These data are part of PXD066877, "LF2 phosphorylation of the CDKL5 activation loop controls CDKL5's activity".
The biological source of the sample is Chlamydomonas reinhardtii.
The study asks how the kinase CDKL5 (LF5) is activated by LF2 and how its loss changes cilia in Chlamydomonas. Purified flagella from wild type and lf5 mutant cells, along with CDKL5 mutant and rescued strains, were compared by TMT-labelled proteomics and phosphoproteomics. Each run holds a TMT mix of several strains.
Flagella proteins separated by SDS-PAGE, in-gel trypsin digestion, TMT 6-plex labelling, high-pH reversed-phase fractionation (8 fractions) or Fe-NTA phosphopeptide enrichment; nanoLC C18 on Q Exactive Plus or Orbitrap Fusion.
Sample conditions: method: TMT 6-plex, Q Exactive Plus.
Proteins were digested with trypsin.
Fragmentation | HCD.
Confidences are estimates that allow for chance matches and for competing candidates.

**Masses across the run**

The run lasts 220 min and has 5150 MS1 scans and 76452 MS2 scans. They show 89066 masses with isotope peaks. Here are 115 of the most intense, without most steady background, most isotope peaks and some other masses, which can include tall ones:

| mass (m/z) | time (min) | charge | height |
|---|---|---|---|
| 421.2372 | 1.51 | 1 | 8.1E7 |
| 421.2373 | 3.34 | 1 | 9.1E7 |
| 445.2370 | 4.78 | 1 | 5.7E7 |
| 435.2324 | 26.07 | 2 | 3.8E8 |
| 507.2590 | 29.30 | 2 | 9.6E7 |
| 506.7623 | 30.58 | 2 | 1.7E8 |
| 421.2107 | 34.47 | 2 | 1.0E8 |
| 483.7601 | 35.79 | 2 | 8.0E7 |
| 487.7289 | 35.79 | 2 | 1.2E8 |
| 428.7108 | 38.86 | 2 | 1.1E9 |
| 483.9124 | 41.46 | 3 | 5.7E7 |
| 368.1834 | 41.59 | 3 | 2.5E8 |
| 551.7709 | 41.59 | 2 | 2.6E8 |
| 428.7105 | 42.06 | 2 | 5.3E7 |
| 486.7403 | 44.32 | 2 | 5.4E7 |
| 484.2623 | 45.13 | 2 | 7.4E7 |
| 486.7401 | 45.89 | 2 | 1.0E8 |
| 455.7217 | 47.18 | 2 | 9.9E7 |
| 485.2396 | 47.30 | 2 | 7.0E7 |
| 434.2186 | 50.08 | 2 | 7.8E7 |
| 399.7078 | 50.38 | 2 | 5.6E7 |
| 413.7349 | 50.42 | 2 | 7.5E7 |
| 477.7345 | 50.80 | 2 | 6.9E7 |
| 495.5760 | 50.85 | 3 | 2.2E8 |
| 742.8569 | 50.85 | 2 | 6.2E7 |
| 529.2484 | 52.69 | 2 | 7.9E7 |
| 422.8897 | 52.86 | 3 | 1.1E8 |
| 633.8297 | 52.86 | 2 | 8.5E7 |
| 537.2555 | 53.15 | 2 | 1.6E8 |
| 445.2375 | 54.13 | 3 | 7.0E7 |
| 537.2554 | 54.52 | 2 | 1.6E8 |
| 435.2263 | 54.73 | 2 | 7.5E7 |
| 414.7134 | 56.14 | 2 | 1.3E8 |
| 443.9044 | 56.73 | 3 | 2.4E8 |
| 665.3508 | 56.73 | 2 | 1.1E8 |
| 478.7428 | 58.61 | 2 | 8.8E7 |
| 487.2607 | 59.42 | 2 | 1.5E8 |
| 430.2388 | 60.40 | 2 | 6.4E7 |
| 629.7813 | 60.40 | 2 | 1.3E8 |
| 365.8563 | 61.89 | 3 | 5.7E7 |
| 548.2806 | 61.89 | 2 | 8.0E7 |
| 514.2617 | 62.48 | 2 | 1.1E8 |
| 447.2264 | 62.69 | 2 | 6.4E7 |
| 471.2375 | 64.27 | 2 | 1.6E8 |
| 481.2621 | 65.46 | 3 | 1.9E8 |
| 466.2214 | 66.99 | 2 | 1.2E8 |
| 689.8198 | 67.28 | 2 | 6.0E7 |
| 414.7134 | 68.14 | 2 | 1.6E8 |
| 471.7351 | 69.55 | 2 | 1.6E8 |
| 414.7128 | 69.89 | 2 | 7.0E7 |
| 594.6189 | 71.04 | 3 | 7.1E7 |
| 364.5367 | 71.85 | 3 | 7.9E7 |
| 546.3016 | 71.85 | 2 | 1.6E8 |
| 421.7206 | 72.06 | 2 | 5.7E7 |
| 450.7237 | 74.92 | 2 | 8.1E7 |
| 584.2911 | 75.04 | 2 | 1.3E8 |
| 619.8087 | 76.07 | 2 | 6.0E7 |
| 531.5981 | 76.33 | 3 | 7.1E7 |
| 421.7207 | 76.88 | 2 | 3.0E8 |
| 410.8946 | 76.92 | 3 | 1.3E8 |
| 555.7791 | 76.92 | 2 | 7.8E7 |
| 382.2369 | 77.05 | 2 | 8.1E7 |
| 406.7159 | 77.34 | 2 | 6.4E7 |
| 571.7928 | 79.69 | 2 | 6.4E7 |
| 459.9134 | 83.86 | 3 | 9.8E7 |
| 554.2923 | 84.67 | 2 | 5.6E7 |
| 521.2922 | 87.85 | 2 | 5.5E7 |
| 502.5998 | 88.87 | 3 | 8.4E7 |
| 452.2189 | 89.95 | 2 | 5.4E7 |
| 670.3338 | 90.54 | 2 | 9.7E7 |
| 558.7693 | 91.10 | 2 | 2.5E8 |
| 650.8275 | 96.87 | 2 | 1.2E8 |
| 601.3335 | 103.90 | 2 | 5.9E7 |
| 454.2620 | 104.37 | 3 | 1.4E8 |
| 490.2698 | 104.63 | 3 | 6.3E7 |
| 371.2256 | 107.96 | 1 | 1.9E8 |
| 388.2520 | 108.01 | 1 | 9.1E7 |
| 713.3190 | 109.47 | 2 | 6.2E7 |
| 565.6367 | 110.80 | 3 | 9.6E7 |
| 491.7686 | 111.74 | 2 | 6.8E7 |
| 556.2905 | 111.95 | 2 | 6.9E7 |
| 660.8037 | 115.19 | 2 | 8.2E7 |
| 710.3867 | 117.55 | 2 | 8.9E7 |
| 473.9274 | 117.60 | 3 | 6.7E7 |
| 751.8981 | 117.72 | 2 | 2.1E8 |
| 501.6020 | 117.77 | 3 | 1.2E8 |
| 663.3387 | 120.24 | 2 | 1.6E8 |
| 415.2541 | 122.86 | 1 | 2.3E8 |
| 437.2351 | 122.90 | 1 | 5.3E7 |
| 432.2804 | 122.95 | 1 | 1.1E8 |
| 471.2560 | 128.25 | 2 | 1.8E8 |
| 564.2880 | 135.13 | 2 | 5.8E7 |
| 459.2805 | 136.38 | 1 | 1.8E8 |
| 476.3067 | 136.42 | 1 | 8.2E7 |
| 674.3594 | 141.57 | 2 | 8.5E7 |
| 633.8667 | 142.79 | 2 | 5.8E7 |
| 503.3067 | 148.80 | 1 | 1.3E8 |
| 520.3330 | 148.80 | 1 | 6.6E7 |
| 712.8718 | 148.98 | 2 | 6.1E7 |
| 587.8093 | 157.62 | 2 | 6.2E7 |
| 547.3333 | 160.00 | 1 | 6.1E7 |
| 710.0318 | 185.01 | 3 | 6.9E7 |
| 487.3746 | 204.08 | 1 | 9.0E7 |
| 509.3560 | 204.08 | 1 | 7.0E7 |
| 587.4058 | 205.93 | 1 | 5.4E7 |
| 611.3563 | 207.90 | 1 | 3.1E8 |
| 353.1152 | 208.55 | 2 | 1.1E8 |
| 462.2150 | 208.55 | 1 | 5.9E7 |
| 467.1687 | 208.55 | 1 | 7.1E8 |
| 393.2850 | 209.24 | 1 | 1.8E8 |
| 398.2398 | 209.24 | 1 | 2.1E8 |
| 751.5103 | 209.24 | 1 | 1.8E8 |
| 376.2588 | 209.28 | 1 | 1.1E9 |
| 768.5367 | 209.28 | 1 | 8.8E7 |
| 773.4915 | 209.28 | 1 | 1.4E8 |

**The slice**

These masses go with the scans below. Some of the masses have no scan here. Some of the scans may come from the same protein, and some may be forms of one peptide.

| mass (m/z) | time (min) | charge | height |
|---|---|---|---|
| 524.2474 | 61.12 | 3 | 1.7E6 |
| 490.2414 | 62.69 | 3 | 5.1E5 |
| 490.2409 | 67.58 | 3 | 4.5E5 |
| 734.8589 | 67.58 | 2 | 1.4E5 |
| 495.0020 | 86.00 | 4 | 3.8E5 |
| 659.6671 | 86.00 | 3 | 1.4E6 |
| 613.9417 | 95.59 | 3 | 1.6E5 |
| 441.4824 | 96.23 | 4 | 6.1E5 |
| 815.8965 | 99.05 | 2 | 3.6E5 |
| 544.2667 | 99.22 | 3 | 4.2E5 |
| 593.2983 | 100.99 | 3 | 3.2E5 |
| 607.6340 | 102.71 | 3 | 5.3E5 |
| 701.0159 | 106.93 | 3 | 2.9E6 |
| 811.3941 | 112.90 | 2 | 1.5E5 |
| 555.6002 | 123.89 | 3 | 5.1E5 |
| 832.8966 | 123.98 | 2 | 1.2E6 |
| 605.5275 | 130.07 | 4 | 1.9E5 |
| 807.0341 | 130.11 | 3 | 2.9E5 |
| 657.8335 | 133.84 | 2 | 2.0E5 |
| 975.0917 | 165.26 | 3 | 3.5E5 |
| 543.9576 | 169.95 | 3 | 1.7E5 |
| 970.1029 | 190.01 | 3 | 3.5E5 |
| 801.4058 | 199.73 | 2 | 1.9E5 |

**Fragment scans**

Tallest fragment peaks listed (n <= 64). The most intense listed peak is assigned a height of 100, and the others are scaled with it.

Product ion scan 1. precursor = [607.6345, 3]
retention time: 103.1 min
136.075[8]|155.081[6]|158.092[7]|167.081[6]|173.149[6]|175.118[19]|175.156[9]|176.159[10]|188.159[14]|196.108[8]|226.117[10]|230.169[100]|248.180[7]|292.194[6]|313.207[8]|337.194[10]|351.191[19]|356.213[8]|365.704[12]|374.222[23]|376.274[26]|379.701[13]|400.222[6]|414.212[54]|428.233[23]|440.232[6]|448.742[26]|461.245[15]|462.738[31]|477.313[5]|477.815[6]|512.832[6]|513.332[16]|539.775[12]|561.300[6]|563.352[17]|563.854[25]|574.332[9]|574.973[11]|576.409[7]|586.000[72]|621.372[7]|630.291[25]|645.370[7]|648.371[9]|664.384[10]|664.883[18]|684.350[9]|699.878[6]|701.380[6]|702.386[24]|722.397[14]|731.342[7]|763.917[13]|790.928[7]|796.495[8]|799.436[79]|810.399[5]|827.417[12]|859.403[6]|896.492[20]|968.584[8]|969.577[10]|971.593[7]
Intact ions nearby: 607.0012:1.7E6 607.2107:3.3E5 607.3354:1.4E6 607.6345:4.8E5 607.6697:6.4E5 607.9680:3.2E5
Peaks accounted for: 175.12 -> y1 +R, 461.25 -> y5, 574.33 -> y6 +L, 645.37 -> y7 +A, 702.39 -> y8 +G, 799.44 -> y9 +P, 400.22 -> y9^2+, 896.49 -> y10 +P, 701.38 -> b4, 351.19 -> b4^2+, 379.70 -> b5^2+ +G, 158.09 -> y1-17, 440.23 -> y10-17^2+, 684.35 -> b4-17, 827.42 -> b6-98, 414.21 -> b6-98^2+, 462.74 -> b7-98^2+, 539.78 -> b9-98^2+, 574.97 -> p-98^3+, 226.12 -> PGA internal, 230.17 -> cleaved tag
Match: [TMT6plex]-REGEGS[Phospho]PPGALGGATR - 99%

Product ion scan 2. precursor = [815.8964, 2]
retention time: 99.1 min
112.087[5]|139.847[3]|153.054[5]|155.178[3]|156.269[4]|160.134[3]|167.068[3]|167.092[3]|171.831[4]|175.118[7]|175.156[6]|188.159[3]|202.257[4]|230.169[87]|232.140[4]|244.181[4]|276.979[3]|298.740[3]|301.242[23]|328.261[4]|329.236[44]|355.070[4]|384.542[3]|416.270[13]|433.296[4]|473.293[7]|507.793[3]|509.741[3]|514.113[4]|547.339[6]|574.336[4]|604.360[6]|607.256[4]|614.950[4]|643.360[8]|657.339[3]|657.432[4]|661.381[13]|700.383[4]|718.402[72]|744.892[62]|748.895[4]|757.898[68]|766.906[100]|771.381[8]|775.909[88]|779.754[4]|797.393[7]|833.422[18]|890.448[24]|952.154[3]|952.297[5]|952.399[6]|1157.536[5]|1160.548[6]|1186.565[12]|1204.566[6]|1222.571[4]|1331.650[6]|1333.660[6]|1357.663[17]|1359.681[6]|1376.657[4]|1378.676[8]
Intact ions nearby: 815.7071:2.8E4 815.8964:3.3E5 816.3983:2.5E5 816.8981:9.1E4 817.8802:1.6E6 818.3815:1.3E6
Peaks accounted for: 433.30 -> y2 +GK[TMT6plex], 547.34 -> y4 +GG, 604.36 -> y5 +G, 661.38 -> y6 +G, 718.40 -> y7 +G, 833.42 -> y8 +D, 890.45 -> y9 +G, 329.24 -> b1 +[TMT6plex]-V, 416.27 -> b2 +S, 473.29 -> b3 +G, 574.34 -> b4 +T, 1204.57 -> y13-98, 643.36 -> b5-98, 700.38 -> b6-98, 952.40 -> b8-18, 1157.54 -> b13-98, 301.24 -> a1, 766.91 -> p-98^2+, 230.17 -> cleaved tag
Match: [TMT6plex]-VSGTS[Phospho]GDGGGGGGK[TMT6plex] - 95%

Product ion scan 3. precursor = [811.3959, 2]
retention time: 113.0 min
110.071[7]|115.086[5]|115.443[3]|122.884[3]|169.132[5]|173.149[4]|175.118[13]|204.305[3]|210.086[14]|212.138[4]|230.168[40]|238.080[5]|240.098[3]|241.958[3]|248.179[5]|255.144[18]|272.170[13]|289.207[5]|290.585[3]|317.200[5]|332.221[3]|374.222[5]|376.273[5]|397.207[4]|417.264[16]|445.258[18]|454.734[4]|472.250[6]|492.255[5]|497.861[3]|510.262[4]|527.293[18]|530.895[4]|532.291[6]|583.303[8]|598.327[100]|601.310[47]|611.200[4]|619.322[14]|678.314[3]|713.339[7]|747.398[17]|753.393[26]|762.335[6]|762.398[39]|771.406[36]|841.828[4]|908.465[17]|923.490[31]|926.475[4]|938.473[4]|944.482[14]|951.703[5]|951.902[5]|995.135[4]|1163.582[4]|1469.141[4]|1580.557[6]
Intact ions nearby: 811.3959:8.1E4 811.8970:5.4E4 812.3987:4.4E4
Peaks accounted for: 175.12 -> y1 +R, 272.17 -> y2 +P, 527.29 -> y5 +PAS, 598.33 -> y6 +A, 923.49 -> y9 +PID, 317.20 -> b1 +[TMT6plex]-S, 374.22 -> b2 +G, 445.26 -> b3 +A, 532.29 -> b4 +S, 255.14 -> y2-17, 510.26 -> y5-17, 601.31 -> b5-98, 926.48 -> b8-98, 289.21 -> a1, 417.26 -> a3, 762.40 -> p-98^2+, 397.21 -> PIDA internal, 230.17 -> cleaved tag
Match: [TMT6plex]-SGASS[Phospho]PIDAPASPR - 99%

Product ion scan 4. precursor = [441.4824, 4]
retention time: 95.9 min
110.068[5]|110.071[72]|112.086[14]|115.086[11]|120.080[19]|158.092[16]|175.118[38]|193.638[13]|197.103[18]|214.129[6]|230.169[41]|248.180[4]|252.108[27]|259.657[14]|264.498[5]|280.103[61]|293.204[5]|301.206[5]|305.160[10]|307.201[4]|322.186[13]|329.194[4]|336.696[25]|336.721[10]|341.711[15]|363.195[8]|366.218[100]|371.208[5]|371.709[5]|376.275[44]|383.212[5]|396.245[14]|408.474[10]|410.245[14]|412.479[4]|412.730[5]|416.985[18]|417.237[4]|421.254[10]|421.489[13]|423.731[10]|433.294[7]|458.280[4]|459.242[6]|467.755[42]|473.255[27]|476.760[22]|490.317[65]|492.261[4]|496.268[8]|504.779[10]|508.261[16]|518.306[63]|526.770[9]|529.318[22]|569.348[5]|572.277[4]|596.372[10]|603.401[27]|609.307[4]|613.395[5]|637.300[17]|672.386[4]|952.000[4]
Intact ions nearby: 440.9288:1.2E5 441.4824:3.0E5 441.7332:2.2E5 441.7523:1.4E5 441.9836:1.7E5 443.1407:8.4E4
Peaks accounted for: 175.12 -> y1 +R, 322.19 -> y2 +F, 421.25 -> y3 +V, 518.31 -> y4 +P, 259.66 -> y4^2+, 366.22 -> y6^2+ +GR, 423.73 -> y7^2+ +D, 492.26 -> y8^2+ +H, 193.64 -> b1^2+ +[TMT6plex]-R, 613.40 -> b3 +LN, 307.20 -> b3^2+, 158.09 -> y1-17, 305.16 -> y2-17, 329.19 -> y5-17^2+, 526.77 -> y9-98^2+, 596.37 -> b3-17, 341.71 -> b4-98^2+, 410.25 -> b5-98^2+, 467.76 -> b6-98^2+, 496.27 -> b7-98^2+, 416.99 -> p-98^4+, 214.13 -> GR internal, 110.07 -> imm H, 112.09 -> imm R-17, 120.08 -> imm F, 230.17 -> cleaved tag, 417.24 -> p-98^4+ 13C
Match: [TMT6plex]-RLNS[Phospho]HDGRPVFR - 99%

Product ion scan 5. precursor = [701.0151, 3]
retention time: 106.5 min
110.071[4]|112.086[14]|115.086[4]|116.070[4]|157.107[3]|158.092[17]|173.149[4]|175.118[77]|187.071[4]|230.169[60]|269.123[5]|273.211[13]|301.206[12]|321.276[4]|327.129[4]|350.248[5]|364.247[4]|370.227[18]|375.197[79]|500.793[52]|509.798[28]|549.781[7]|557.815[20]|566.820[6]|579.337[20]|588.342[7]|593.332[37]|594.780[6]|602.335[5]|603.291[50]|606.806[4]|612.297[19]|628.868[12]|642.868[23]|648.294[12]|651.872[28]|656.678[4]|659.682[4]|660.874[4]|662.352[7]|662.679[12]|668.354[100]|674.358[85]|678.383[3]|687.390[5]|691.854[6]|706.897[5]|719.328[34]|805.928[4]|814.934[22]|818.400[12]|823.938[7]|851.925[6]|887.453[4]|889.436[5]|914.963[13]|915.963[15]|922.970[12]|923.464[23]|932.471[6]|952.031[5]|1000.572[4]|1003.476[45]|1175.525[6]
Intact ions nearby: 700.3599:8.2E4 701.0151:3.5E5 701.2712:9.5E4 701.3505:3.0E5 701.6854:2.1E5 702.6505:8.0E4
Peaks accounted for: 175.12 -> y1 +R, 375.20 -> y3 +AE, 648.29 -> y6 +GTD, 719.33 -> y7 +A, 818.40 -> y8 +V, 889.44 -> y9 +A, 1003.48 -> y10 +N, 1175.53 -> y12 +GD, 301.21 -> b1 +[TMT6plex]-A, 549.78 -> b6^2+, 606.81 -> b7^2+ +N, 691.85 -> b9^2+ +AV, 157.11 -> y1-18, 158.09 -> y1-17, 851.93 -> y15-98^2+, 370.23 -> b2-98, 364.25 -> b3-98^2+, 1000.57 -> b6-98, 500.79 -> b6-98^2+, 557.82 -> b7-98^2+, 593.33 -> b8-98^2+, 642.87 -> b9-98^2+, 678.38 -> b10-98^2+, 706.90 -> b11-98^2+, 814.93 -> b13-98^2+, 273.21 -> a1, 668.35 -> p-98^3+, 187.07 -> DA internal, 112.09 -> imm R-17, 230.17 -> cleaved tag
Match: [TMT6plex]-AS[Phospho]K[TMT6plex]TGDNAVAGTDAER - 95%

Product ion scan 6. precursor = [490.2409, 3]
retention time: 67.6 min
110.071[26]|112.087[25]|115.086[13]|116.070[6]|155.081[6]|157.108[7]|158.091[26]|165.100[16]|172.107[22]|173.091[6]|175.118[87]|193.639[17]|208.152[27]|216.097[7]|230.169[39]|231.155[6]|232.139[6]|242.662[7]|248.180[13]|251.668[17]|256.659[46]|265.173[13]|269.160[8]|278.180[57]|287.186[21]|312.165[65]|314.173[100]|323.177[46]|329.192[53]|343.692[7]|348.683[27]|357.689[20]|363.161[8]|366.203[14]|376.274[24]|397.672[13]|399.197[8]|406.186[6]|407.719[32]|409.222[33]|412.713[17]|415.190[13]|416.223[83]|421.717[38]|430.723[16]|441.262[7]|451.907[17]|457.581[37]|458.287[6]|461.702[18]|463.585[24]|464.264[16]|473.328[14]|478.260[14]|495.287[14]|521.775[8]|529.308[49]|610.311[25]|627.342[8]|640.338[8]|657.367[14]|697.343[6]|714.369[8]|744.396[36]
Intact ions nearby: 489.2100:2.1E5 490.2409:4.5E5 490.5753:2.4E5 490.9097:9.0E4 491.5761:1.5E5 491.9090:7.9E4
Peaks accounted for: 175.12 -> y1 +R, 232.14 -> y2 +G, 329.19 -> y3 +P, 165.10 -> y3^2+, 416.22 -> y4 +S, 529.31 -> y5 +I, 657.37 -> y6 +Q, 744.40 -> y7 +S, 193.64 -> b1^2+ +[TMT6plex]-R, 363.16 -> b4^2+ +GS[Phospho]D, 157.11 -> y1-18, 158.09 -> y1-17, 312.17 -> y3-17, 399.20 -> y4-17, 640.34 -> y6-17, 256.66 -> b3-98^2+, 627.34 -> b4-98, 314.17 -> b4-98^2+, 714.37 -> b5-98, 357.69 -> b5-98^2+, 397.67 -> b5-18^2+, 421.72 -> b6-98^2+, 461.70 -> b6-18^2+, 478.26 -> b7-98^2+, 521.78 -> b8-98^2+, 457.58 -> p-98^3+, 155.08 -> PG internal, 216.10 -> SQ internal, 112.09 -> imm R-17, 230.17 -> cleaved tag
Match: [TMT6plex]-RGS[Phospho]DSQISPGR - 99%

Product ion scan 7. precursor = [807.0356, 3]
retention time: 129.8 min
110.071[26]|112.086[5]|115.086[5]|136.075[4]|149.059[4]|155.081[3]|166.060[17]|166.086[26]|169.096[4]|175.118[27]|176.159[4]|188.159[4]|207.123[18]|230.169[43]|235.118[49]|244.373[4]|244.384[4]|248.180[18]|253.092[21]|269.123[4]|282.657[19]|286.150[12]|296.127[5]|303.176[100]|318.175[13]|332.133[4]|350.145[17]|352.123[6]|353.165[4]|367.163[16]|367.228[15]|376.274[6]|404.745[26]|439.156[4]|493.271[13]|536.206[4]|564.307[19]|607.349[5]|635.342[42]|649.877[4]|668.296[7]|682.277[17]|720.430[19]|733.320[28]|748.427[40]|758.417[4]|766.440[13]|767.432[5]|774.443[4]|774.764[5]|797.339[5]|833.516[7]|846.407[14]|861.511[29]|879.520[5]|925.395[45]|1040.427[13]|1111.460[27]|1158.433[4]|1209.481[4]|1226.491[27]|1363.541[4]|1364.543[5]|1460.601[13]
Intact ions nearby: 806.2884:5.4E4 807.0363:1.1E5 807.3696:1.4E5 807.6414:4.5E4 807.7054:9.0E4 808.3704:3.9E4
Peaks accounted for: 175.12 -> y1 +R, 303.18 -> y2 +Q, 668.30 -> y5 +YSD, 797.34 -> y6 +E, 925.40 -> y8 +GA, 1040.43 -> y9 +D, 1111.46 -> y10 +A, 1226.49 -> y11 +D, 1363.54 -> y12 +H, 682.28 -> y12^2+, 1460.60 -> y13 +P, 367.23 -> b1 +[TMT6plex]-H, 296.13 -> b3^2+ +GS[Phospho], 733.32 -> b5 +AA, 367.16 -> b5^2+, 846.41 -> b6 +L, 286.15 -> y2-17, 493.27 -> b3-98, 564.31 -> b4-98, 282.66 -> b4-98^2+, 635.34 -> b5-98, 318.18 -> b5-98^2+, 748.43 -> b6-98, 861.51 -> b7-98, 207.12 -> PH-28 internal, 235.12 -> PH internal, 253.09 -> HD internal, 350.15 -> PHD internal, 439.16 -> HDAD internal, 536.21 -> PHDAD internal, 110.07 -> imm H, 112.09 -> imm R-17, 136.08 -> imm Y, 230.17 -> cleaved tag, 1364.54 -> y12 13C
Match: [TMT6plex]-HGS[Phospho]AALLPHDADGAEYSDQR - 99%

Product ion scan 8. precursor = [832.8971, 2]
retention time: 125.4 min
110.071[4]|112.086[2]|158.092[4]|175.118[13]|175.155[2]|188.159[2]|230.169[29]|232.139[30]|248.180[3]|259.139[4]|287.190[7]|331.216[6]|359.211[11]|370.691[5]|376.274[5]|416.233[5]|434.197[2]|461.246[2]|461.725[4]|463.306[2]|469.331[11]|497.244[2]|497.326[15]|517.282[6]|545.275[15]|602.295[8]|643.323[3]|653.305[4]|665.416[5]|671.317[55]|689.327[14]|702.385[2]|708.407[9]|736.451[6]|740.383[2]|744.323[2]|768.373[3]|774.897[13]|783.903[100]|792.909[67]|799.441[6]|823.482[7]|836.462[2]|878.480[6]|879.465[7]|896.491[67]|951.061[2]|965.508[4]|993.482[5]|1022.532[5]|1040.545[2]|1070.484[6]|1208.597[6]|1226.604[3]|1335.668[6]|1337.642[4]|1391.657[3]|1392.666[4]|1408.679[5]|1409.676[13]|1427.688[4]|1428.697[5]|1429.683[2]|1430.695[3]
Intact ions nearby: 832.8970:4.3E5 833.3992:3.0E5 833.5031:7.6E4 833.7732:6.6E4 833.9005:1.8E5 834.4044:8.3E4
Relative to scan 1, the neutral mass is about 156.10 Da lighter. Shared peaks include that scan's y1, y5, y8, y9 and y10. Shifted by that mass: scan 1's b4 to 545.28 (b3 here).
Peaks accounted for: 175.12 -> y1 +R, 461.25 -> y5, 702.39 -> y8 +GAL, 799.44 -> y9 +P, 896.49 -> y10 +P, 359.21 -> b1 +[TMT6plex]-E, 416.23 -> b2 +G, 545.28 -> b3 +E, 602.30 -> b4 +G, 158.09 -> y1-17, 259.14 -> y2-17, 878.48 -> y10-18, 879.47 -> y10-17, 965.51 -> y11-98, 1022.53 -> y12-98, 1208.60 -> y14-98, 671.32 -> b5-98, 768.37 -> b6-98, 993.48 -> b9-98, 331.22 -> a1, 517.28 -> a3, 783.90 -> p-98^2+, 112.09 -> imm R-17, 230.17 -> cleaved tag
Match: [TMT6plex]-EGEGS[Phospho]PPGALGGATR - 99%

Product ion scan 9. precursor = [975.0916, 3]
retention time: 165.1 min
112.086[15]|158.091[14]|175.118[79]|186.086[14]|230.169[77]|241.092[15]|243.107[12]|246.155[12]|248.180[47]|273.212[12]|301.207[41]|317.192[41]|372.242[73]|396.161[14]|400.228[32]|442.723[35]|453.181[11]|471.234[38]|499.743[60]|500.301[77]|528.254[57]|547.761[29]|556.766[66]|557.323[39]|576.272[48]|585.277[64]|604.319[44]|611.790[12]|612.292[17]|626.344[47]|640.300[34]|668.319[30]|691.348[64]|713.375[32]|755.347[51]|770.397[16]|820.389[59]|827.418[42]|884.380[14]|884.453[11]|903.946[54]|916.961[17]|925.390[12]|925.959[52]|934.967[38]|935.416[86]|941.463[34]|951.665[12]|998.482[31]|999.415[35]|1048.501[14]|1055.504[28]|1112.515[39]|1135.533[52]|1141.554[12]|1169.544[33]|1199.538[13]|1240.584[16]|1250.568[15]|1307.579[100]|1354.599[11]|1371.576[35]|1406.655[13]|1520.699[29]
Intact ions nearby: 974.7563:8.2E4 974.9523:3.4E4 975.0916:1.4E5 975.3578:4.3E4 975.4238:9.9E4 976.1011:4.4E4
Peaks accounted for: 175.12 -> y1 +R, 246.16 -> y2 +A, 317.19 -> y3 +A, 668.32 -> y6 +GFM[Oxidation], 755.35 -> y7 +S, 884.38 -> y8 +E, 999.42 -> y9 +D, 1199.54 -> y11 +SI, 1371.58 -> y13 +GD, 301.21 -> b1 +[TMT6plex]-A, 372.24 -> b2 +A, 500.30 -> b3 +Q, 557.32 -> b4 +G, 925.39 -> b8, 158.09 -> y1-17, 400.23 -> y4-64, 604.32 -> y6-64, 691.35 -> y7-64, 820.39 -> y8-64, 935.42 -> y9-64, 1048.50 -> y10-64, 1135.53 -> y11-64, 1250.57 -> y12-64, 1307.58 -> y13-64, 1406.66 -> y14-64, 1520.70 -> y16-64, 626.34 -> b5-98, 713.38 -> b6-98, 770.40 -> b7-98, 827.42 -> b8-98, 941.46 -> b10-98, 998.48 -> b11-98, 1055.50 -> b12-98, 1169.54 -> b14-98, 1240.58 -> b15-98, 273.21 -> a1, 186.09 -> QG internal, 243.11 -> GGGA internal, 112.09 -> imm R-17, 230.17 -> cleaved tag
Match: [TMT6plex]-AAQGS[Phospho]SGGGGGGGGAGGVGDSIDESGFM[Oxidation]AAR via the M+1 peak - 70%; or [TMT6plex]-AAQGSS[Phospho]GGGGGGGGAGGVGDSIDESGFM[Oxidation]AAR via the M+1 peak - 30%
The peaks do not settle the modification site.

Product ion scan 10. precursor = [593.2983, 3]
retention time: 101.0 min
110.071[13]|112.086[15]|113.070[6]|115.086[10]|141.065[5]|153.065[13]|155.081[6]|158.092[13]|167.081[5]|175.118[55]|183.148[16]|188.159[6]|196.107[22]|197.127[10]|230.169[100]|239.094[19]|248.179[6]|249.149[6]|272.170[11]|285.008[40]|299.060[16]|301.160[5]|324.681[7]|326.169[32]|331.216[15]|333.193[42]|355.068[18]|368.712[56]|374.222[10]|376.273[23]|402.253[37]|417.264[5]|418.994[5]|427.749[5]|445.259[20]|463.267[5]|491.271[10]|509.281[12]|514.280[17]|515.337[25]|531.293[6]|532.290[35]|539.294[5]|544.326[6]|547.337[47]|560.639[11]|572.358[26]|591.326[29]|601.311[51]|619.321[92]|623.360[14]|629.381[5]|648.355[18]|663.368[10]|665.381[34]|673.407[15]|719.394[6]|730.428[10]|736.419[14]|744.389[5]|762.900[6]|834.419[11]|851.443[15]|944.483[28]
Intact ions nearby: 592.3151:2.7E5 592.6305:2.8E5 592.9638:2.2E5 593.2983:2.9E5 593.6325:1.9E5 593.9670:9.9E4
Relative to scan 3, the neutral mass is about 156.10 Da heavier. Shared peaks include scan 3's b2, b3, b4 and y1.
Peaks accounted for: 175.12 -> y1 +R, 331.22 -> y2 +R, 374.22 -> b2 +[TMT6plex]-SG, 445.26 -> b3 +A, 532.29 -> b4 +S, 619.32 -> b5 +S, 944.48 -> b8 +PID, 158.09 -> y1-17, 249.15 -> y4-98^2+, 665.38 -> y6-98, 333.19 -> y6-98^2+, 736.42 -> y7-98, 368.71 -> y7-98^2+, 851.44 -> y8-98, 531.29 -> y10-98^2+, 514.28 -> b4-18, 601.31 -> b5-18, 417.26 -> a3, 591.33 -> a5, 560.64 -> p-98^3+, 326.17 -> PID internal, 112.09 -> imm R-17, 230.17 -> cleaved tag
Match: [TMT6plex]-SGASSPIDAPAS[Phospho]PRR - 99%

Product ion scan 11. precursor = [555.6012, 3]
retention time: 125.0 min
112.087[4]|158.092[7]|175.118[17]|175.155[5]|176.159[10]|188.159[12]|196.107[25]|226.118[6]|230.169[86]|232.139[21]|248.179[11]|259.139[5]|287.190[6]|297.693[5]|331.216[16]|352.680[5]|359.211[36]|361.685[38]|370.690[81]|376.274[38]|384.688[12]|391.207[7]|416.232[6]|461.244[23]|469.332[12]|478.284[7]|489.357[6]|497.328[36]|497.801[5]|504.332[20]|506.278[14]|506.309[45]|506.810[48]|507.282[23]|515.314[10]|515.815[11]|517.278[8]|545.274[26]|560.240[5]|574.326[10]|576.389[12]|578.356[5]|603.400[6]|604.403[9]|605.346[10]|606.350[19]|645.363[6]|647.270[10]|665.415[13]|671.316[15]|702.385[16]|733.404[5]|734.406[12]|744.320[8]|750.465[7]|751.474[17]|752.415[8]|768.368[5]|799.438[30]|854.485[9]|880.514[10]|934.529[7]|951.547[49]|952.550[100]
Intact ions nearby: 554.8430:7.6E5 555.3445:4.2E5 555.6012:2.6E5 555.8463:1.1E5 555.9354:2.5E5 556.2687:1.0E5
Same neutral mass as scan 8, at another charge and at about the same time. Shared peaks include scan 8's b1, b2, b3, y1, y5, y8 and y9.
Peaks accounted for: 175.12 -> y1 +R, 461.24 -> y5, 574.33 -> y6 +L, 645.36 -> y7 +A, 702.39 -> y8 +G, 799.44 -> y9 +P, 359.21 -> b1 +[TMT6plex]-E, 416.23 -> b2 +G, 545.27 -> b3 +E, 158.09 -> y1-17, 259.14 -> y2-17, 671.32 -> b5-98, 768.37 -> b6-98, 331.22 -> a1, 517.28 -> a3, 112.09 -> imm R-17, 230.17 -> cleaved tag
Match: [TMT6plex]-EGEGS[Phospho]PPGALGGATR - 99%

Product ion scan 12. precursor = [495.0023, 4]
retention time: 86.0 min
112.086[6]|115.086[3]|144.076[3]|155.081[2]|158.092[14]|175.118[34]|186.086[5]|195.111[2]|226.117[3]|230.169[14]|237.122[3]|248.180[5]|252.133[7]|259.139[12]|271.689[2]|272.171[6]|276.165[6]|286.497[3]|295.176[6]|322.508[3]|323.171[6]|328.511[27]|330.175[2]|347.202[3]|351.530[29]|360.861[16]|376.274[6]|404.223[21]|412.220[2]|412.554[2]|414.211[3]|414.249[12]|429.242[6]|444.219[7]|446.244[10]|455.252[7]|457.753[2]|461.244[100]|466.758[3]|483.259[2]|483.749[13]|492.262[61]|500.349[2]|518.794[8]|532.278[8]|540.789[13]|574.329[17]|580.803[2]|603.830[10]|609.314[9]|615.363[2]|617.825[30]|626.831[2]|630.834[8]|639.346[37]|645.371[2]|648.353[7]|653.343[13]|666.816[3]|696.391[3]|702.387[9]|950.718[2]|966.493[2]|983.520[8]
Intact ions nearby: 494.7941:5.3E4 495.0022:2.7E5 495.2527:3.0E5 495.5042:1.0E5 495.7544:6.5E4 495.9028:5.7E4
Compared with scan 1, this peptide measures about 156.10 Da heavier. The peaks in common include scan 1's y1, y5, y6, y7 and y8. Shifted by that mass, divided by the ion's charge: scan 1's b4^2+ to 429.24 (b5^2+ here), b5^2+ to 457.75 (b6^2+ here).
Peaks accounted for: 175.12 -> y1 +R, 276.17 -> y2 +T, 347.20 -> y3 +A, 404.22 -> y4 +G, 461.24 -> y5 +G, 574.33 -> y6 +L, 645.37 -> y7 +A, 702.39 -> y8 +G, 271.69 -> b2^2+ +[TMT6plex]-RR, 429.24 -> b5^2+ +EGE, 286.50 -> b5^3+, 457.75 -> b6^2+ +G, 666.82 -> b10^2+, 158.09 -> y1-17, 259.14 -> y2-17, 330.18 -> y3-17, 444.22 -> y5-17, 483.26 -> y11-98^2+, 983.52 -> b7-98, 492.26 -> b7-98^2+, 540.79 -> b8-98^2+, 617.83 -> b10-98^2+, 653.34 -> b11-98^2+, 155.08 -> PG internal, 186.09 -> GGA internal, 195.11 -> PP internal, 226.12 -> PGA internal, 252.13 -> PPG internal, 323.17 -> PPGA internal, 112.09 -> imm R-17, 230.17 -> cleaved tag
Match: [TMT6plex]-RREGEGS[Phospho]PPGALGGATR - 99%

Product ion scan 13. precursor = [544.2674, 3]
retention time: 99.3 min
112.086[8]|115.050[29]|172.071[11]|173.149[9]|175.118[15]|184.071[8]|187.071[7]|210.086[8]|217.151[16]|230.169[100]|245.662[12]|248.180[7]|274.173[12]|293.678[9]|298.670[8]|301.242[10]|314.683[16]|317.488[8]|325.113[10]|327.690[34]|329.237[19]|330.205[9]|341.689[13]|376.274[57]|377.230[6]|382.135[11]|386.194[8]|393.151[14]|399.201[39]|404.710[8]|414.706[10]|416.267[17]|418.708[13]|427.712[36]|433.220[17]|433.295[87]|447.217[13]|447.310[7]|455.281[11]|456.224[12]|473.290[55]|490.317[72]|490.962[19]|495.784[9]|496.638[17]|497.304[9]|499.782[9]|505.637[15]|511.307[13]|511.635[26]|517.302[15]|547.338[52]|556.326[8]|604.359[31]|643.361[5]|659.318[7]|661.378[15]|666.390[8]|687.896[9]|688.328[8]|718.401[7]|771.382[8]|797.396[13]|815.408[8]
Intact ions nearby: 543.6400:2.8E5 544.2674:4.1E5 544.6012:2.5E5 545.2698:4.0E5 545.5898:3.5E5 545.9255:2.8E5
The same neutral mass as scan 2, in a different charge state and at about the same time. Recurring here: scan 2's b1, b2, b3, y2, y4, y5, y6 and y7.
Peaks accounted for: 376.27 -> y1 +K[TMT6plex], 433.30 -> y2 +G, 217.15 -> y2^2+, 490.32 -> y3 +G, 245.66 -> y3^2+, 547.34 -> y4 +G, 274.17 -> y4^2+, 604.36 -> y5 +G, 661.38 -> y6 +G, 718.40 -> y7 +G, 329.24 -> b1 +[TMT6plex]-V, 416.27 -> b2 +S, 473.29 -> b3 +G, 455.28 -> b3-18, 556.33 -> b4-18, 643.36 -> b5-98, 815.41 -> b7-98, 301.24 -> a1, 115.05 -> GG internal, 172.07 -> GGG internal, 230.17 -> cleaved tag
Match: [TMT6plex]-VSGTS[Phospho]GDGGGGGGK[TMT6plex] - 60%; or [TMT6plex]-VSGT[Phospho]SGDGGGGGGK[TMT6plex] - 35%
The peaks do not settle the modification site.

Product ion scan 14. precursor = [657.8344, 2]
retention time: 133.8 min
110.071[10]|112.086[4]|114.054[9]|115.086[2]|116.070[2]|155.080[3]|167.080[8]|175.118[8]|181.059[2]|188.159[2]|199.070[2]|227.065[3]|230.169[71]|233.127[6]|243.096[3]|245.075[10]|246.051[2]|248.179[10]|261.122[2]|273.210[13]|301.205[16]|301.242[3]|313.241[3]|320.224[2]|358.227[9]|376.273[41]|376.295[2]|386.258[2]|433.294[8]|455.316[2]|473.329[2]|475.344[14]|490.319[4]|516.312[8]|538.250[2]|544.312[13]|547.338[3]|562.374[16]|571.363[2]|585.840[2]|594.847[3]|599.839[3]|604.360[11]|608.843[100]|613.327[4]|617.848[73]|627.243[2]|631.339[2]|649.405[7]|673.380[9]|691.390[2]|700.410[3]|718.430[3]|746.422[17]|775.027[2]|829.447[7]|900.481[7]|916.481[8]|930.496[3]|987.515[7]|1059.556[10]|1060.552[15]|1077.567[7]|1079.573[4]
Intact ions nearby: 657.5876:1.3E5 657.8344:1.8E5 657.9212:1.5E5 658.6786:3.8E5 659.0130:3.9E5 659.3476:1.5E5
Peaks accounted for: 376.27 -> y1 +K[TMT6plex], 433.29 -> y2 +G, 490.32 -> y3 +G, 547.34 -> y4 +G, 604.36 -> y5 +G, 301.21 -> b1 +[TMT6plex]-A, 358.23 -> b2 +G, 544.31 -> b3 +W, 673.38 -> y6-98, 916.48 -> y8-98, 613.33 -> b4-98, 273.21 -> a1, 516.31 -> a3, 608.84 -> p-98^2+, 230.17 -> cleaved tag
Match: [TMT6plex]-AGWS[Phospho]GGGGK[TMT6plex] - 99%

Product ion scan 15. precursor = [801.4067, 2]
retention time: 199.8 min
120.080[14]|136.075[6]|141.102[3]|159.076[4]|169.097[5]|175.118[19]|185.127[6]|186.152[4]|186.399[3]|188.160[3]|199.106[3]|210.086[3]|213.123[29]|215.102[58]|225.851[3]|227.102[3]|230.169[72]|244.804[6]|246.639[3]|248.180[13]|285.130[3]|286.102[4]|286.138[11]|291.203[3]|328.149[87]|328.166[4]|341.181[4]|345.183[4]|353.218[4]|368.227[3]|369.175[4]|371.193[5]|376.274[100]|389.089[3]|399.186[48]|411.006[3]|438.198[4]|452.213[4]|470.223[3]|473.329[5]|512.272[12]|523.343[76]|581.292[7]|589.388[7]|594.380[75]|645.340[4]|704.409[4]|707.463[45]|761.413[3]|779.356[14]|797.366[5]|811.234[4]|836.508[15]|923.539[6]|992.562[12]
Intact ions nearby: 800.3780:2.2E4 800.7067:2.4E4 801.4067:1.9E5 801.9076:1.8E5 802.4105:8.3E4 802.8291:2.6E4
Peaks accounted for: 376.27 -> y1 +K[TMT6plex], 523.34 -> y2 +F, 594.38 -> y3 +A, 707.46 -> y4 +L, 836.51 -> y5 +E, 923.54 -> y6 +S, 213.12 -> b2 +[Acetyl]-AV, 328.15 -> b3 +D, 399.19 -> b4 +A, 512.27 -> b5 +L, 992.56 -> y7-98, 581.29 -> b6-98, 797.37 -> b8-98, 185.13 -> a2, 371.19 -> a4, 215.10 -> VD internal, 286.14 -> VDA internal, 120.08 -> imm F, 230.17 -> cleaved tag
Match: [Acetyl]-AVDALS[Phospho]SELAFK[TMT6plex] - 98%

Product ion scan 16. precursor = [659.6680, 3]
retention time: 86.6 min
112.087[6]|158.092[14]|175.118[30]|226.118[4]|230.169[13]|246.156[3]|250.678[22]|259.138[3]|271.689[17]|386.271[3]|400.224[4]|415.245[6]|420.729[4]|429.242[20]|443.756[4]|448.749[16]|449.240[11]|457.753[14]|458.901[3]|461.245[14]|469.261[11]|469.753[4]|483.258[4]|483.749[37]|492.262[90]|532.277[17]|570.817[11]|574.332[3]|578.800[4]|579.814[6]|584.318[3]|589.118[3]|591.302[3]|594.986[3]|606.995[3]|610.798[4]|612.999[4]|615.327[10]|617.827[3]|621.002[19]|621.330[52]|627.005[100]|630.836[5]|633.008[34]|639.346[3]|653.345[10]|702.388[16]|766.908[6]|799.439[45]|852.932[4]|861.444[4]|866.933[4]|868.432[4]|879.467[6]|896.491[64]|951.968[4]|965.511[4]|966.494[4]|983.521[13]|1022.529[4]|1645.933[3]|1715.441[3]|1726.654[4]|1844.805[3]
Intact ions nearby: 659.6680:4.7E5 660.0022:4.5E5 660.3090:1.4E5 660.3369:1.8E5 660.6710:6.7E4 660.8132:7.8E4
The same neutral mass as scan 12, at another charge. The peaks in common include scan 12's b2^2+, b5^2+, b6^2+, y1, y5, y6 and y8.
Peaks accounted for: 175.12 -> y1 +R, 461.25 -> y5, 574.33 -> y6 +L, 702.39 -> y8 +GA, 799.44 -> y9 +P, 400.22 -> y9^2+, 896.49 -> y10 +P, 448.75 -> y10^2+, 386.27 -> b1 +[TMT6plex]-R, 271.69 -> b2^2+ +R, 429.24 -> b5^2+ +EGE, 457.75 -> b6^2+ +G, 158.09 -> y1-17, 259.14 -> y2-17, 879.47 -> y10-17, 965.51 -> y11-98, 483.26 -> y11-98^2+, 1022.53 -> y12-98, 420.73 -> b5-17^2+, 449.24 -> b6-17^2+, 983.52 -> b7-98, 492.26 -> b7-98^2+, 617.83 -> b10-98^2+, 653.35 -> b11-98^2+, 766.91 -> b14-98^2+, 627.01 -> p-98^3+, 226.12 -> PGA internal, 112.09 -> imm R-17, 230.17 -> cleaved tag
Match: [TMT6plex]-RREGEGS[Phospho]PPGALGGATR - 99%

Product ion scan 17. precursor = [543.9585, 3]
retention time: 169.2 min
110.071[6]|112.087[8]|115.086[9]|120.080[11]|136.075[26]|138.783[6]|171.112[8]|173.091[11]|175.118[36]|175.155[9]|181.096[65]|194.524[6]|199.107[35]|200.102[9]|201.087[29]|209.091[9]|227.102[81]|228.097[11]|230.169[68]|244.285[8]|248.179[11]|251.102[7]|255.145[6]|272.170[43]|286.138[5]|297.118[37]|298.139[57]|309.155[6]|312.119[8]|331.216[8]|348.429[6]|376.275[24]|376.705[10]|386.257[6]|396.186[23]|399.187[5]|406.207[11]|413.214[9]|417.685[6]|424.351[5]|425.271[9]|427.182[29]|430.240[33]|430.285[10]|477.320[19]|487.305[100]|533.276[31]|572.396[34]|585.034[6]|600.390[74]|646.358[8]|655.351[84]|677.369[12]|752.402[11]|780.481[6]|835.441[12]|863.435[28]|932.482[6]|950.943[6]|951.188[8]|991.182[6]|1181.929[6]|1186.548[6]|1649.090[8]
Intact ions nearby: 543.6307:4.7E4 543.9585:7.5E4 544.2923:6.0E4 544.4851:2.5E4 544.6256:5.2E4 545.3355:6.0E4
Peaks accounted for: 175.12 -> y1 +R, 430.24 -> y4 +PGT, 655.35 -> y6 +PQ, 752.40 -> y7 +P, 376.71 -> y7^2+, 331.22 -> b1 +[TMT6plex]-T, 430.29 -> b2 +V, 487.31 -> b3 +G, 600.39 -> b4 +L, 413.21 -> y4-17, 835.44 -> y8-98, 780.48 -> b6-98, 572.40 -> a4, 112.09 -> imm R-17, 230.17 -> cleaved tag
Match: [TMT6plex]-TVGLPT[Phospho]PPQPGTR - 99%

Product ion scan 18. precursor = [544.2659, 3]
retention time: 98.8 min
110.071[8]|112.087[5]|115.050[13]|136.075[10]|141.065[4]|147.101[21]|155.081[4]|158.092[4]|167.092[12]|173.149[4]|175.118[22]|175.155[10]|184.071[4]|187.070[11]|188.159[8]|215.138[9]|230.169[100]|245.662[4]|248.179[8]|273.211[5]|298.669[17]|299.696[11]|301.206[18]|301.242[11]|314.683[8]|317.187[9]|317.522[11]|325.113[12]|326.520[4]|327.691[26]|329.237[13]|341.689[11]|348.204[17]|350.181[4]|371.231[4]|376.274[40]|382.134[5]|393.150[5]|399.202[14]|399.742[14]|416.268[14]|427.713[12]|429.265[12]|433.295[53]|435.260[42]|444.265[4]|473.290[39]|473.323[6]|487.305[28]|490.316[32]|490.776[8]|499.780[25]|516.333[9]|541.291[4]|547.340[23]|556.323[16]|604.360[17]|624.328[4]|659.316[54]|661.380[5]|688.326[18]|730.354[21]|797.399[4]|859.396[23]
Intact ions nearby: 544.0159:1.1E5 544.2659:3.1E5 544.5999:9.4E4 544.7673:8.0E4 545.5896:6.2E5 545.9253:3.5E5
Same neutral mass as scan 2, in a different charge state and at about the same time. Shared peaks include that scan's b1, b2, b3, y2, y4, y5 and y6.
Peaks accounted for: 376.27 -> y1 +K[TMT6plex], 433.30 -> y2 +G, 490.32 -> y3 +G, 245.66 -> y3^2+, 547.34 -> y4 +G, 604.36 -> y5 +G, 661.38 -> y6 +G, 329.24 -> b1 +[TMT6plex]-V, 416.27 -> b2 +S, 473.29 -> b3 +G, 556.32 -> b4-18, 301.24 -> a1, 230.17 -> cleaved tag
Match: [TMT6plex]-VSGTS[Phospho]GDGGGGGGK[TMT6plex] - 55%; or [TMT6plex]-VSGT[Phospho]SGDGGGGGGK[TMT6plex] - 40%
The peaks do not settle the modification site.

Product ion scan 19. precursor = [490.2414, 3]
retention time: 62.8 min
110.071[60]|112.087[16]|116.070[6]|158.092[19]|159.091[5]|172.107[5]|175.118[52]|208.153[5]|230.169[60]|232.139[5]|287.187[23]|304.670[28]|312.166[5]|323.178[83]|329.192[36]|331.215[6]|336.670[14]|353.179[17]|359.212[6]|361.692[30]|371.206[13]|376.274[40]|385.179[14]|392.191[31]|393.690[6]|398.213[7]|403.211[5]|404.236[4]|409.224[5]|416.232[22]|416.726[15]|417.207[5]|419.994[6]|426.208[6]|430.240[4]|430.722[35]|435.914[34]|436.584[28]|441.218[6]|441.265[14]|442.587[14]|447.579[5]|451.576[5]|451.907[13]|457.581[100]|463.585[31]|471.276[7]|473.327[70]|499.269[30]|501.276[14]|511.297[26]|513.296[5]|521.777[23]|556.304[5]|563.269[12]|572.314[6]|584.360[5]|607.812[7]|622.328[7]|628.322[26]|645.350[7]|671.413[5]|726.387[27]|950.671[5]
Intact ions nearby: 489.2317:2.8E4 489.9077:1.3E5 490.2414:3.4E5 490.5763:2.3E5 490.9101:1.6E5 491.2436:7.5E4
The same precursor as scan 6, but 5 min earlier. A modification may sit on another residue here, which would move the fragments between the two sites. Recurring here: that scan's y1, y2 and y3.
Peaks accounted for: 175.12 -> y1 +R, 232.14 -> y2 +G, 329.19 -> y3 +P, 645.35 -> b4, 323.18 -> b4^2+, 430.72 -> b6^2+ +SQ, 158.09 -> y1-17, 312.17 -> y3-17, 398.21 -> y4-98, 511.30 -> y5-98, 726.39 -> y7-98, 513.30 -> b3-17, 628.32 -> b4-17, 521.78 -> b8-98^2+, 457.58 -> p-98^3+, 112.09 -> imm R-17, 230.17 -> cleaved tag
Match: [TMT6plex]-RGSDSQIS[Phospho]PGR - 99%

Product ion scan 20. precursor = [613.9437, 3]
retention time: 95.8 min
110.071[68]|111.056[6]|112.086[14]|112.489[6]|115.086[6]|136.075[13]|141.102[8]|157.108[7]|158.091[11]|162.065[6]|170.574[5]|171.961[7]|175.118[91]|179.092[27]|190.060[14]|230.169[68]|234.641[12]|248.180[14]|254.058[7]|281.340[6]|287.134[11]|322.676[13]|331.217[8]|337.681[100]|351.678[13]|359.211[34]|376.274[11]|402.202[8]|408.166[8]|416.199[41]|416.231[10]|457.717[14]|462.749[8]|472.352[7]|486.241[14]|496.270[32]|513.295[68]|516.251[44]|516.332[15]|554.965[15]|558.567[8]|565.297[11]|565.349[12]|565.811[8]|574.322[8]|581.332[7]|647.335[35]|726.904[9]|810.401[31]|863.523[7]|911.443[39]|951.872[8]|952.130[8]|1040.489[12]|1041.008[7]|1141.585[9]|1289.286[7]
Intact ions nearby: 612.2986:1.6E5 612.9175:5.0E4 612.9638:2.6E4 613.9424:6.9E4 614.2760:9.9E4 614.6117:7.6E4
Peaks accounted for: 175.12 -> y1 +R, 647.34 -> y5, 810.40 -> y6 +Y, 911.44 -> y7 +T, 1040.49 -> y8 +E, 359.21 -> b1 +[TMT6plex]-E, 496.27 -> b2 +H, 157.11 -> y1-18, 158.09 -> y1-17, 287.13 -> y2-17, 565.30 -> b3-98, 351.68 -> b4-98^2+, 416.20 -> b5-98^2+, 331.22 -> a1, 110.07 -> imm H, 112.09 -> imm R-17, 136.08 -> imm Y, 230.17 -> cleaved tag
Match: [TMT6plex]-EHS[Phospho]HETYTELER - 98%

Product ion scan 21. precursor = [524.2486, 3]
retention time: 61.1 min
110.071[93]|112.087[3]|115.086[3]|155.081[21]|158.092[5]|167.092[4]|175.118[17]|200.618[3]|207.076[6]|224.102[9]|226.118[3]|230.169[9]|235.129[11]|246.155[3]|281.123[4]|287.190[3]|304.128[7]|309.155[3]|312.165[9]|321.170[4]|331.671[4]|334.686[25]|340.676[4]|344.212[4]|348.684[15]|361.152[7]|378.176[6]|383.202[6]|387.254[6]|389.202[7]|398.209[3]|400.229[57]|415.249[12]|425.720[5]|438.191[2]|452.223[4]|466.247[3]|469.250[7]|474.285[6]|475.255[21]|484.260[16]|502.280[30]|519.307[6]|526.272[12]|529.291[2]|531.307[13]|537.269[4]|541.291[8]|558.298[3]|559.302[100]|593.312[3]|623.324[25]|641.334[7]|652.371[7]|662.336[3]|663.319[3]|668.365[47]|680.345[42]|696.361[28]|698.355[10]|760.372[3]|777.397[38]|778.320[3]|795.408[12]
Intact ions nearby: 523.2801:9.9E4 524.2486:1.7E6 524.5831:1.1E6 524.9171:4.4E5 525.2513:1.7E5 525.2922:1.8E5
Peaks accounted for: 175.12 -> y1 +R, 246.16 -> y2 +A, 400.23 -> y4 +PG, 200.62 -> y4^2+, 361.15 -> y7^2+ +PGS[Phospho], 778.32 -> y8 +G, 438.19 -> y9^2+ +P, 287.19 -> b1 +[TMT6plex]-G, 344.21 -> b2 +G, 415.25 -> b3 +A, 502.28 -> b4 +S, 559.30 -> b5 +G, 696.36 -> b6 +H, 348.68 -> b6^2+, 425.72 -> b8^2+ +PG, 158.09 -> y1-17, 383.20 -> y4-17, 469.25 -> y5-98, 235.13 -> y5-98^2+, 526.27 -> y6-98, 623.32 -> y7-98, 312.17 -> y7-98^2+, 680.35 -> y8-98, 340.68 -> y8-98^2+, 777.40 -> y9-98, 389.20 -> y9-98^2+, 541.29 -> b5-18, 537.27 -> b11-98^2+, 387.25 -> a3, 474.29 -> a4, 531.31 -> a5, 668.37 -> a6, 155.08 -> PG internal, 226.12 -> PGA internal, 309.16 -> PGPG internal, 110.07 -> imm H, 112.09 -> imm R-17, 230.17 -> cleaved tag
Match: [TMT6plex]-GGASGHPGPGS[Phospho]PGAR - 99%

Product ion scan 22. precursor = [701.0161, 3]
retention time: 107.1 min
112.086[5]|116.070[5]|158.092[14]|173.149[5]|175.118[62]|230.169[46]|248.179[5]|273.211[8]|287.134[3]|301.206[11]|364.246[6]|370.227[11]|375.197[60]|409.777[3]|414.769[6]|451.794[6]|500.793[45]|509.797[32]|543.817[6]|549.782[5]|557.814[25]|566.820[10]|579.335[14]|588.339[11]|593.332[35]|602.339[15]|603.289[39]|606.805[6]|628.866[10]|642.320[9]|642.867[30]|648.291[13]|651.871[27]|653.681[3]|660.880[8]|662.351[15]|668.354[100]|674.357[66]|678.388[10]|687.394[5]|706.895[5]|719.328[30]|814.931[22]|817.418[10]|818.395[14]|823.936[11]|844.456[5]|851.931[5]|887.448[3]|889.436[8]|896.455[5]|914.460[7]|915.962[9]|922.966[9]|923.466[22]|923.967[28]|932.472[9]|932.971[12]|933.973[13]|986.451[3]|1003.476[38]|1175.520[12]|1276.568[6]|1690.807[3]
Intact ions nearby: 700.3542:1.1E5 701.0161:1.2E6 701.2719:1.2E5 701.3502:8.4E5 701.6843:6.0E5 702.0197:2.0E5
The same precursor as scan 5. Shared peaks include that scan's y1, y3, y6, y7, y8, y9, y10 and y12.
Peaks accounted for: 175.12 -> y1 +R, 375.20 -> y3 +AE, 648.29 -> y6 +GTD, 719.33 -> y7 +A, 818.40 -> y8 +V, 889.44 -> y9 +A, 1003.48 -> y10 +N, 1175.52 -> y12 +GD, 1276.57 -> y13 +T, 817.42 -> y14^2+ +K[TMT6plex], 301.21 -> b1 +[TMT6plex]-A, 549.78 -> b6^2+, 606.81 -> b7^2+ +N, 642.32 -> b8^2+ +A, 158.09 -> y1-17, 287.13 -> y2-17, 986.45 -> y10-17, 851.93 -> y15-98^2+, 370.23 -> b2-98, 364.25 -> b3-98^2+, 414.77 -> b4-98^2+, 500.79 -> b6-98^2+, 557.81 -> b7-98^2+, 593.33 -> b8-98^2+, 642.87 -> b9-98^2+, 678.39 -> b10-98^2+, 706.90 -> b11-98^2+, 814.93 -> b13-98^2+, 273.21 -> a1, 668.35 -> p-98^3+, 112.09 -> imm R-17, 230.17 -> cleaved tag
Match: [TMT6plex]-AS[Phospho]K[TMT6plex]TGDNAVAGTDAER - 99%

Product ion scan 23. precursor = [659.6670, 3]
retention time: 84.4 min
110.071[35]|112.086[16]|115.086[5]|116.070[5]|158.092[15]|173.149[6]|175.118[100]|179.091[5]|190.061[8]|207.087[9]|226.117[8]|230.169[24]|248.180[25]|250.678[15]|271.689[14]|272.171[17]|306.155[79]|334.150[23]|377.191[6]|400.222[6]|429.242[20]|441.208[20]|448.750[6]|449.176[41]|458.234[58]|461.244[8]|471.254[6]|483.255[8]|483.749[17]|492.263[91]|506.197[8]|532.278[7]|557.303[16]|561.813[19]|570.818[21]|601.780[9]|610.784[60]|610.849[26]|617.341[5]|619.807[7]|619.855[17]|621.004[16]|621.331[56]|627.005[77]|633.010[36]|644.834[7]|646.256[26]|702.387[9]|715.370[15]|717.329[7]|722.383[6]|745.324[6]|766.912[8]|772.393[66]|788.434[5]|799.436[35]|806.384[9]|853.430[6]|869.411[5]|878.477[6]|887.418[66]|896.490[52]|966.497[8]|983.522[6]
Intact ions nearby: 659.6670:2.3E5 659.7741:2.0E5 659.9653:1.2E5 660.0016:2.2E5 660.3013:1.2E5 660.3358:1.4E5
Same neutral mass as scan 12, at another charge, but 2 min earlier. The peaks in common include that scan's b2^2+, b5^2+, y1, y5 and y8.
Peaks accounted for: 175.12 -> y1 +R, 461.24 -> y5, 702.39 -> y8 +GAL, 799.44 -> y9 +P, 400.22 -> y9^2+, 896.49 -> y10 +P, 448.75 -> y10^2+, 271.69 -> b2^2+ +[TMT6plex]-RR, 429.24 -> b5^2+ +EGE, 158.09 -> y1-17, 557.30 -> y6-17, 878.48 -> y10-18, 483.26 -> y11-98^2+, 983.52 -> b7-98, 492.26 -> b7-98^2+, 766.91 -> b14-98^2+, 627.01 -> p-98^3+, 226.12 -> PGA internal, 112.09 -> imm R-17, 230.17 -> cleaved tag
Match: [TMT6plex]-RREGEGS[Phospho]PPGALGGATR - 99%

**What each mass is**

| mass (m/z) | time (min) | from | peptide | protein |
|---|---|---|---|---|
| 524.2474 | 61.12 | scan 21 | [TMT6plex]-GGASGHPGPGS[Phospho]PGAR | RING-type domain-containing protein (A0A2K3DLA8) |
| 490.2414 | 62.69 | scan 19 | [TMT6plex]-RGSDSQIS[Phospho]PGR | Uncharacterized protein (A0A2K3CZI3) |
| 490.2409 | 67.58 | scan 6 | [TMT6plex]-RGS[Phospho]DSQISPGR | Uncharacterized protein (A0A2K3CZI3) |
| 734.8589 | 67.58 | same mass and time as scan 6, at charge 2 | [TMT6plex]-RGS[Phospho]DSQISPGR | Uncharacterized protein (A0A2K3CZI3) |
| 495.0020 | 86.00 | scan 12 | [TMT6plex]-RREGEGS[Phospho]PPGALGGATR | AAA+ ATPase domain-containing protein (A0A2K3CYE9) |
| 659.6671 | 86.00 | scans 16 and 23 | [TMT6plex]-RREGEGS[Phospho]PPGALGGATR | AAA+ ATPase domain-containing protein (A0A2K3CYE9) |
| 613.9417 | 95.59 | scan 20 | [TMT6plex]-EHS[Phospho]HETYTELER | Uncharacterized protein (A0A2K3CZI3) |
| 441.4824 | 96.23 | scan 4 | [TMT6plex]-RLNS[Phospho]HDGRPVFR | Uncharacterized protein (A0A2K3CZI3) |
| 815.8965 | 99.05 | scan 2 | [TMT6plex]-VSGTS[Phospho]GDGGGGGGK[TMT6plex] | RING-type domain-containing protein (A0A2K3DLA8) |
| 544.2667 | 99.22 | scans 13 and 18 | [TMT6plex]-VSGTS[Phospho]GDGGGGGGK[TMT6plex] (site uncertain) | RING-type domain-containing protein (A0A2K3DLA8) |
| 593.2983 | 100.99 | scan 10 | [TMT6plex]-SGASSPIDAPAS[Phospho]PRR | RING-type domain-containing protein (A0A2K3DLA8) |
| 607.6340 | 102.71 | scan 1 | [TMT6plex]-REGEGS[Phospho]PPGALGGATR | AAA+ ATPase domain-containing protein (A0A2K3CYE9) |
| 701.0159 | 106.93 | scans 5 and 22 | [TMT6plex]-AS[Phospho]K[TMT6plex]TGDNAVAGTDAER | Uncharacterized protein (A0A2K3CZI3) |
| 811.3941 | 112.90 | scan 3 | [TMT6plex]-SGASS[Phospho]PIDAPASPR | RING-type domain-containing protein (A0A2K3DLA8) |
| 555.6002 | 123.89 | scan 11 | [TMT6plex]-EGEGS[Phospho]PPGALGGATR | AAA+ ATPase domain-containing protein (A0A2K3CYE9) |
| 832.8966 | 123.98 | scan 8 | [TMT6plex]-EGEGS[Phospho]PPGALGGATR | AAA+ ATPase domain-containing protein (A0A2K3CYE9) |
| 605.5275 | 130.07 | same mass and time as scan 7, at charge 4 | [TMT6plex]-HGS[Phospho]AALLPHDADGAEYSDQR | Uncharacterized protein (A0A2K3CZI3) |
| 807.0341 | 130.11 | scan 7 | [TMT6plex]-HGS[Phospho]AALLPHDADGAEYSDQR | Uncharacterized protein (A0A2K3CZI3) |
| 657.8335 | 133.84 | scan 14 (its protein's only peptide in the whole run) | [TMT6plex]-AGWS[Phospho]GGGGK[TMT6plex] | Uncharacterized protein (A0A2K3DI61) (rests on one peptide) |
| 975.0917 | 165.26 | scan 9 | [TMT6plex]-AAQGS[Phospho]SGGGGGGGGAGGVGDSIDESGFM[Oxidation]AAR via the M+1 peak (site uncertain) | Uncharacterized protein (A0A2K3CZI3) |
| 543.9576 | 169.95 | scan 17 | [TMT6plex]-TVGLPT[Phospho]PPQPGTR | Uncharacterized protein (A0A2K3CZI3) |
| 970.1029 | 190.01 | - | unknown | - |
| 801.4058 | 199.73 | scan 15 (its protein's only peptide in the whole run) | [Acetyl]-AVDALS[Phospho]SELAFK[TMT6plex] | Vacuolar proton pump subunit B (A8IA45) (rests on one peptide) |

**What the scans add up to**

- Scans 1, 8, 11, 12, 16 and 23: 3 peptides of AAA+ ATPase domain-containing protein (CHLRE_14g627576v5, A0A2K3CYE9). These scans cover residues 114-130 of its 4191 residues.
- Scans 2, 3, 10, 13, 18 and 21: 4 peptides of RING-type domain-containing protein (CHLRE_07g350900v5, A0A2K3DLA8). These scans cover residues 436-450, 573-586 and 679-693 of its 1290 residues.
- Scans 4, 5, 6, 7, 9, 17, 19, 20 and 22: 7 peptides of Uncharacterized protein (CHLRE_13g567500v5, A0A2K3CZI3). These scans cover residues 447-462, 592-603, 606-625, 1007-1037, 1075-1087, 1652-1662 and 1962-1973 of its 1975 residues.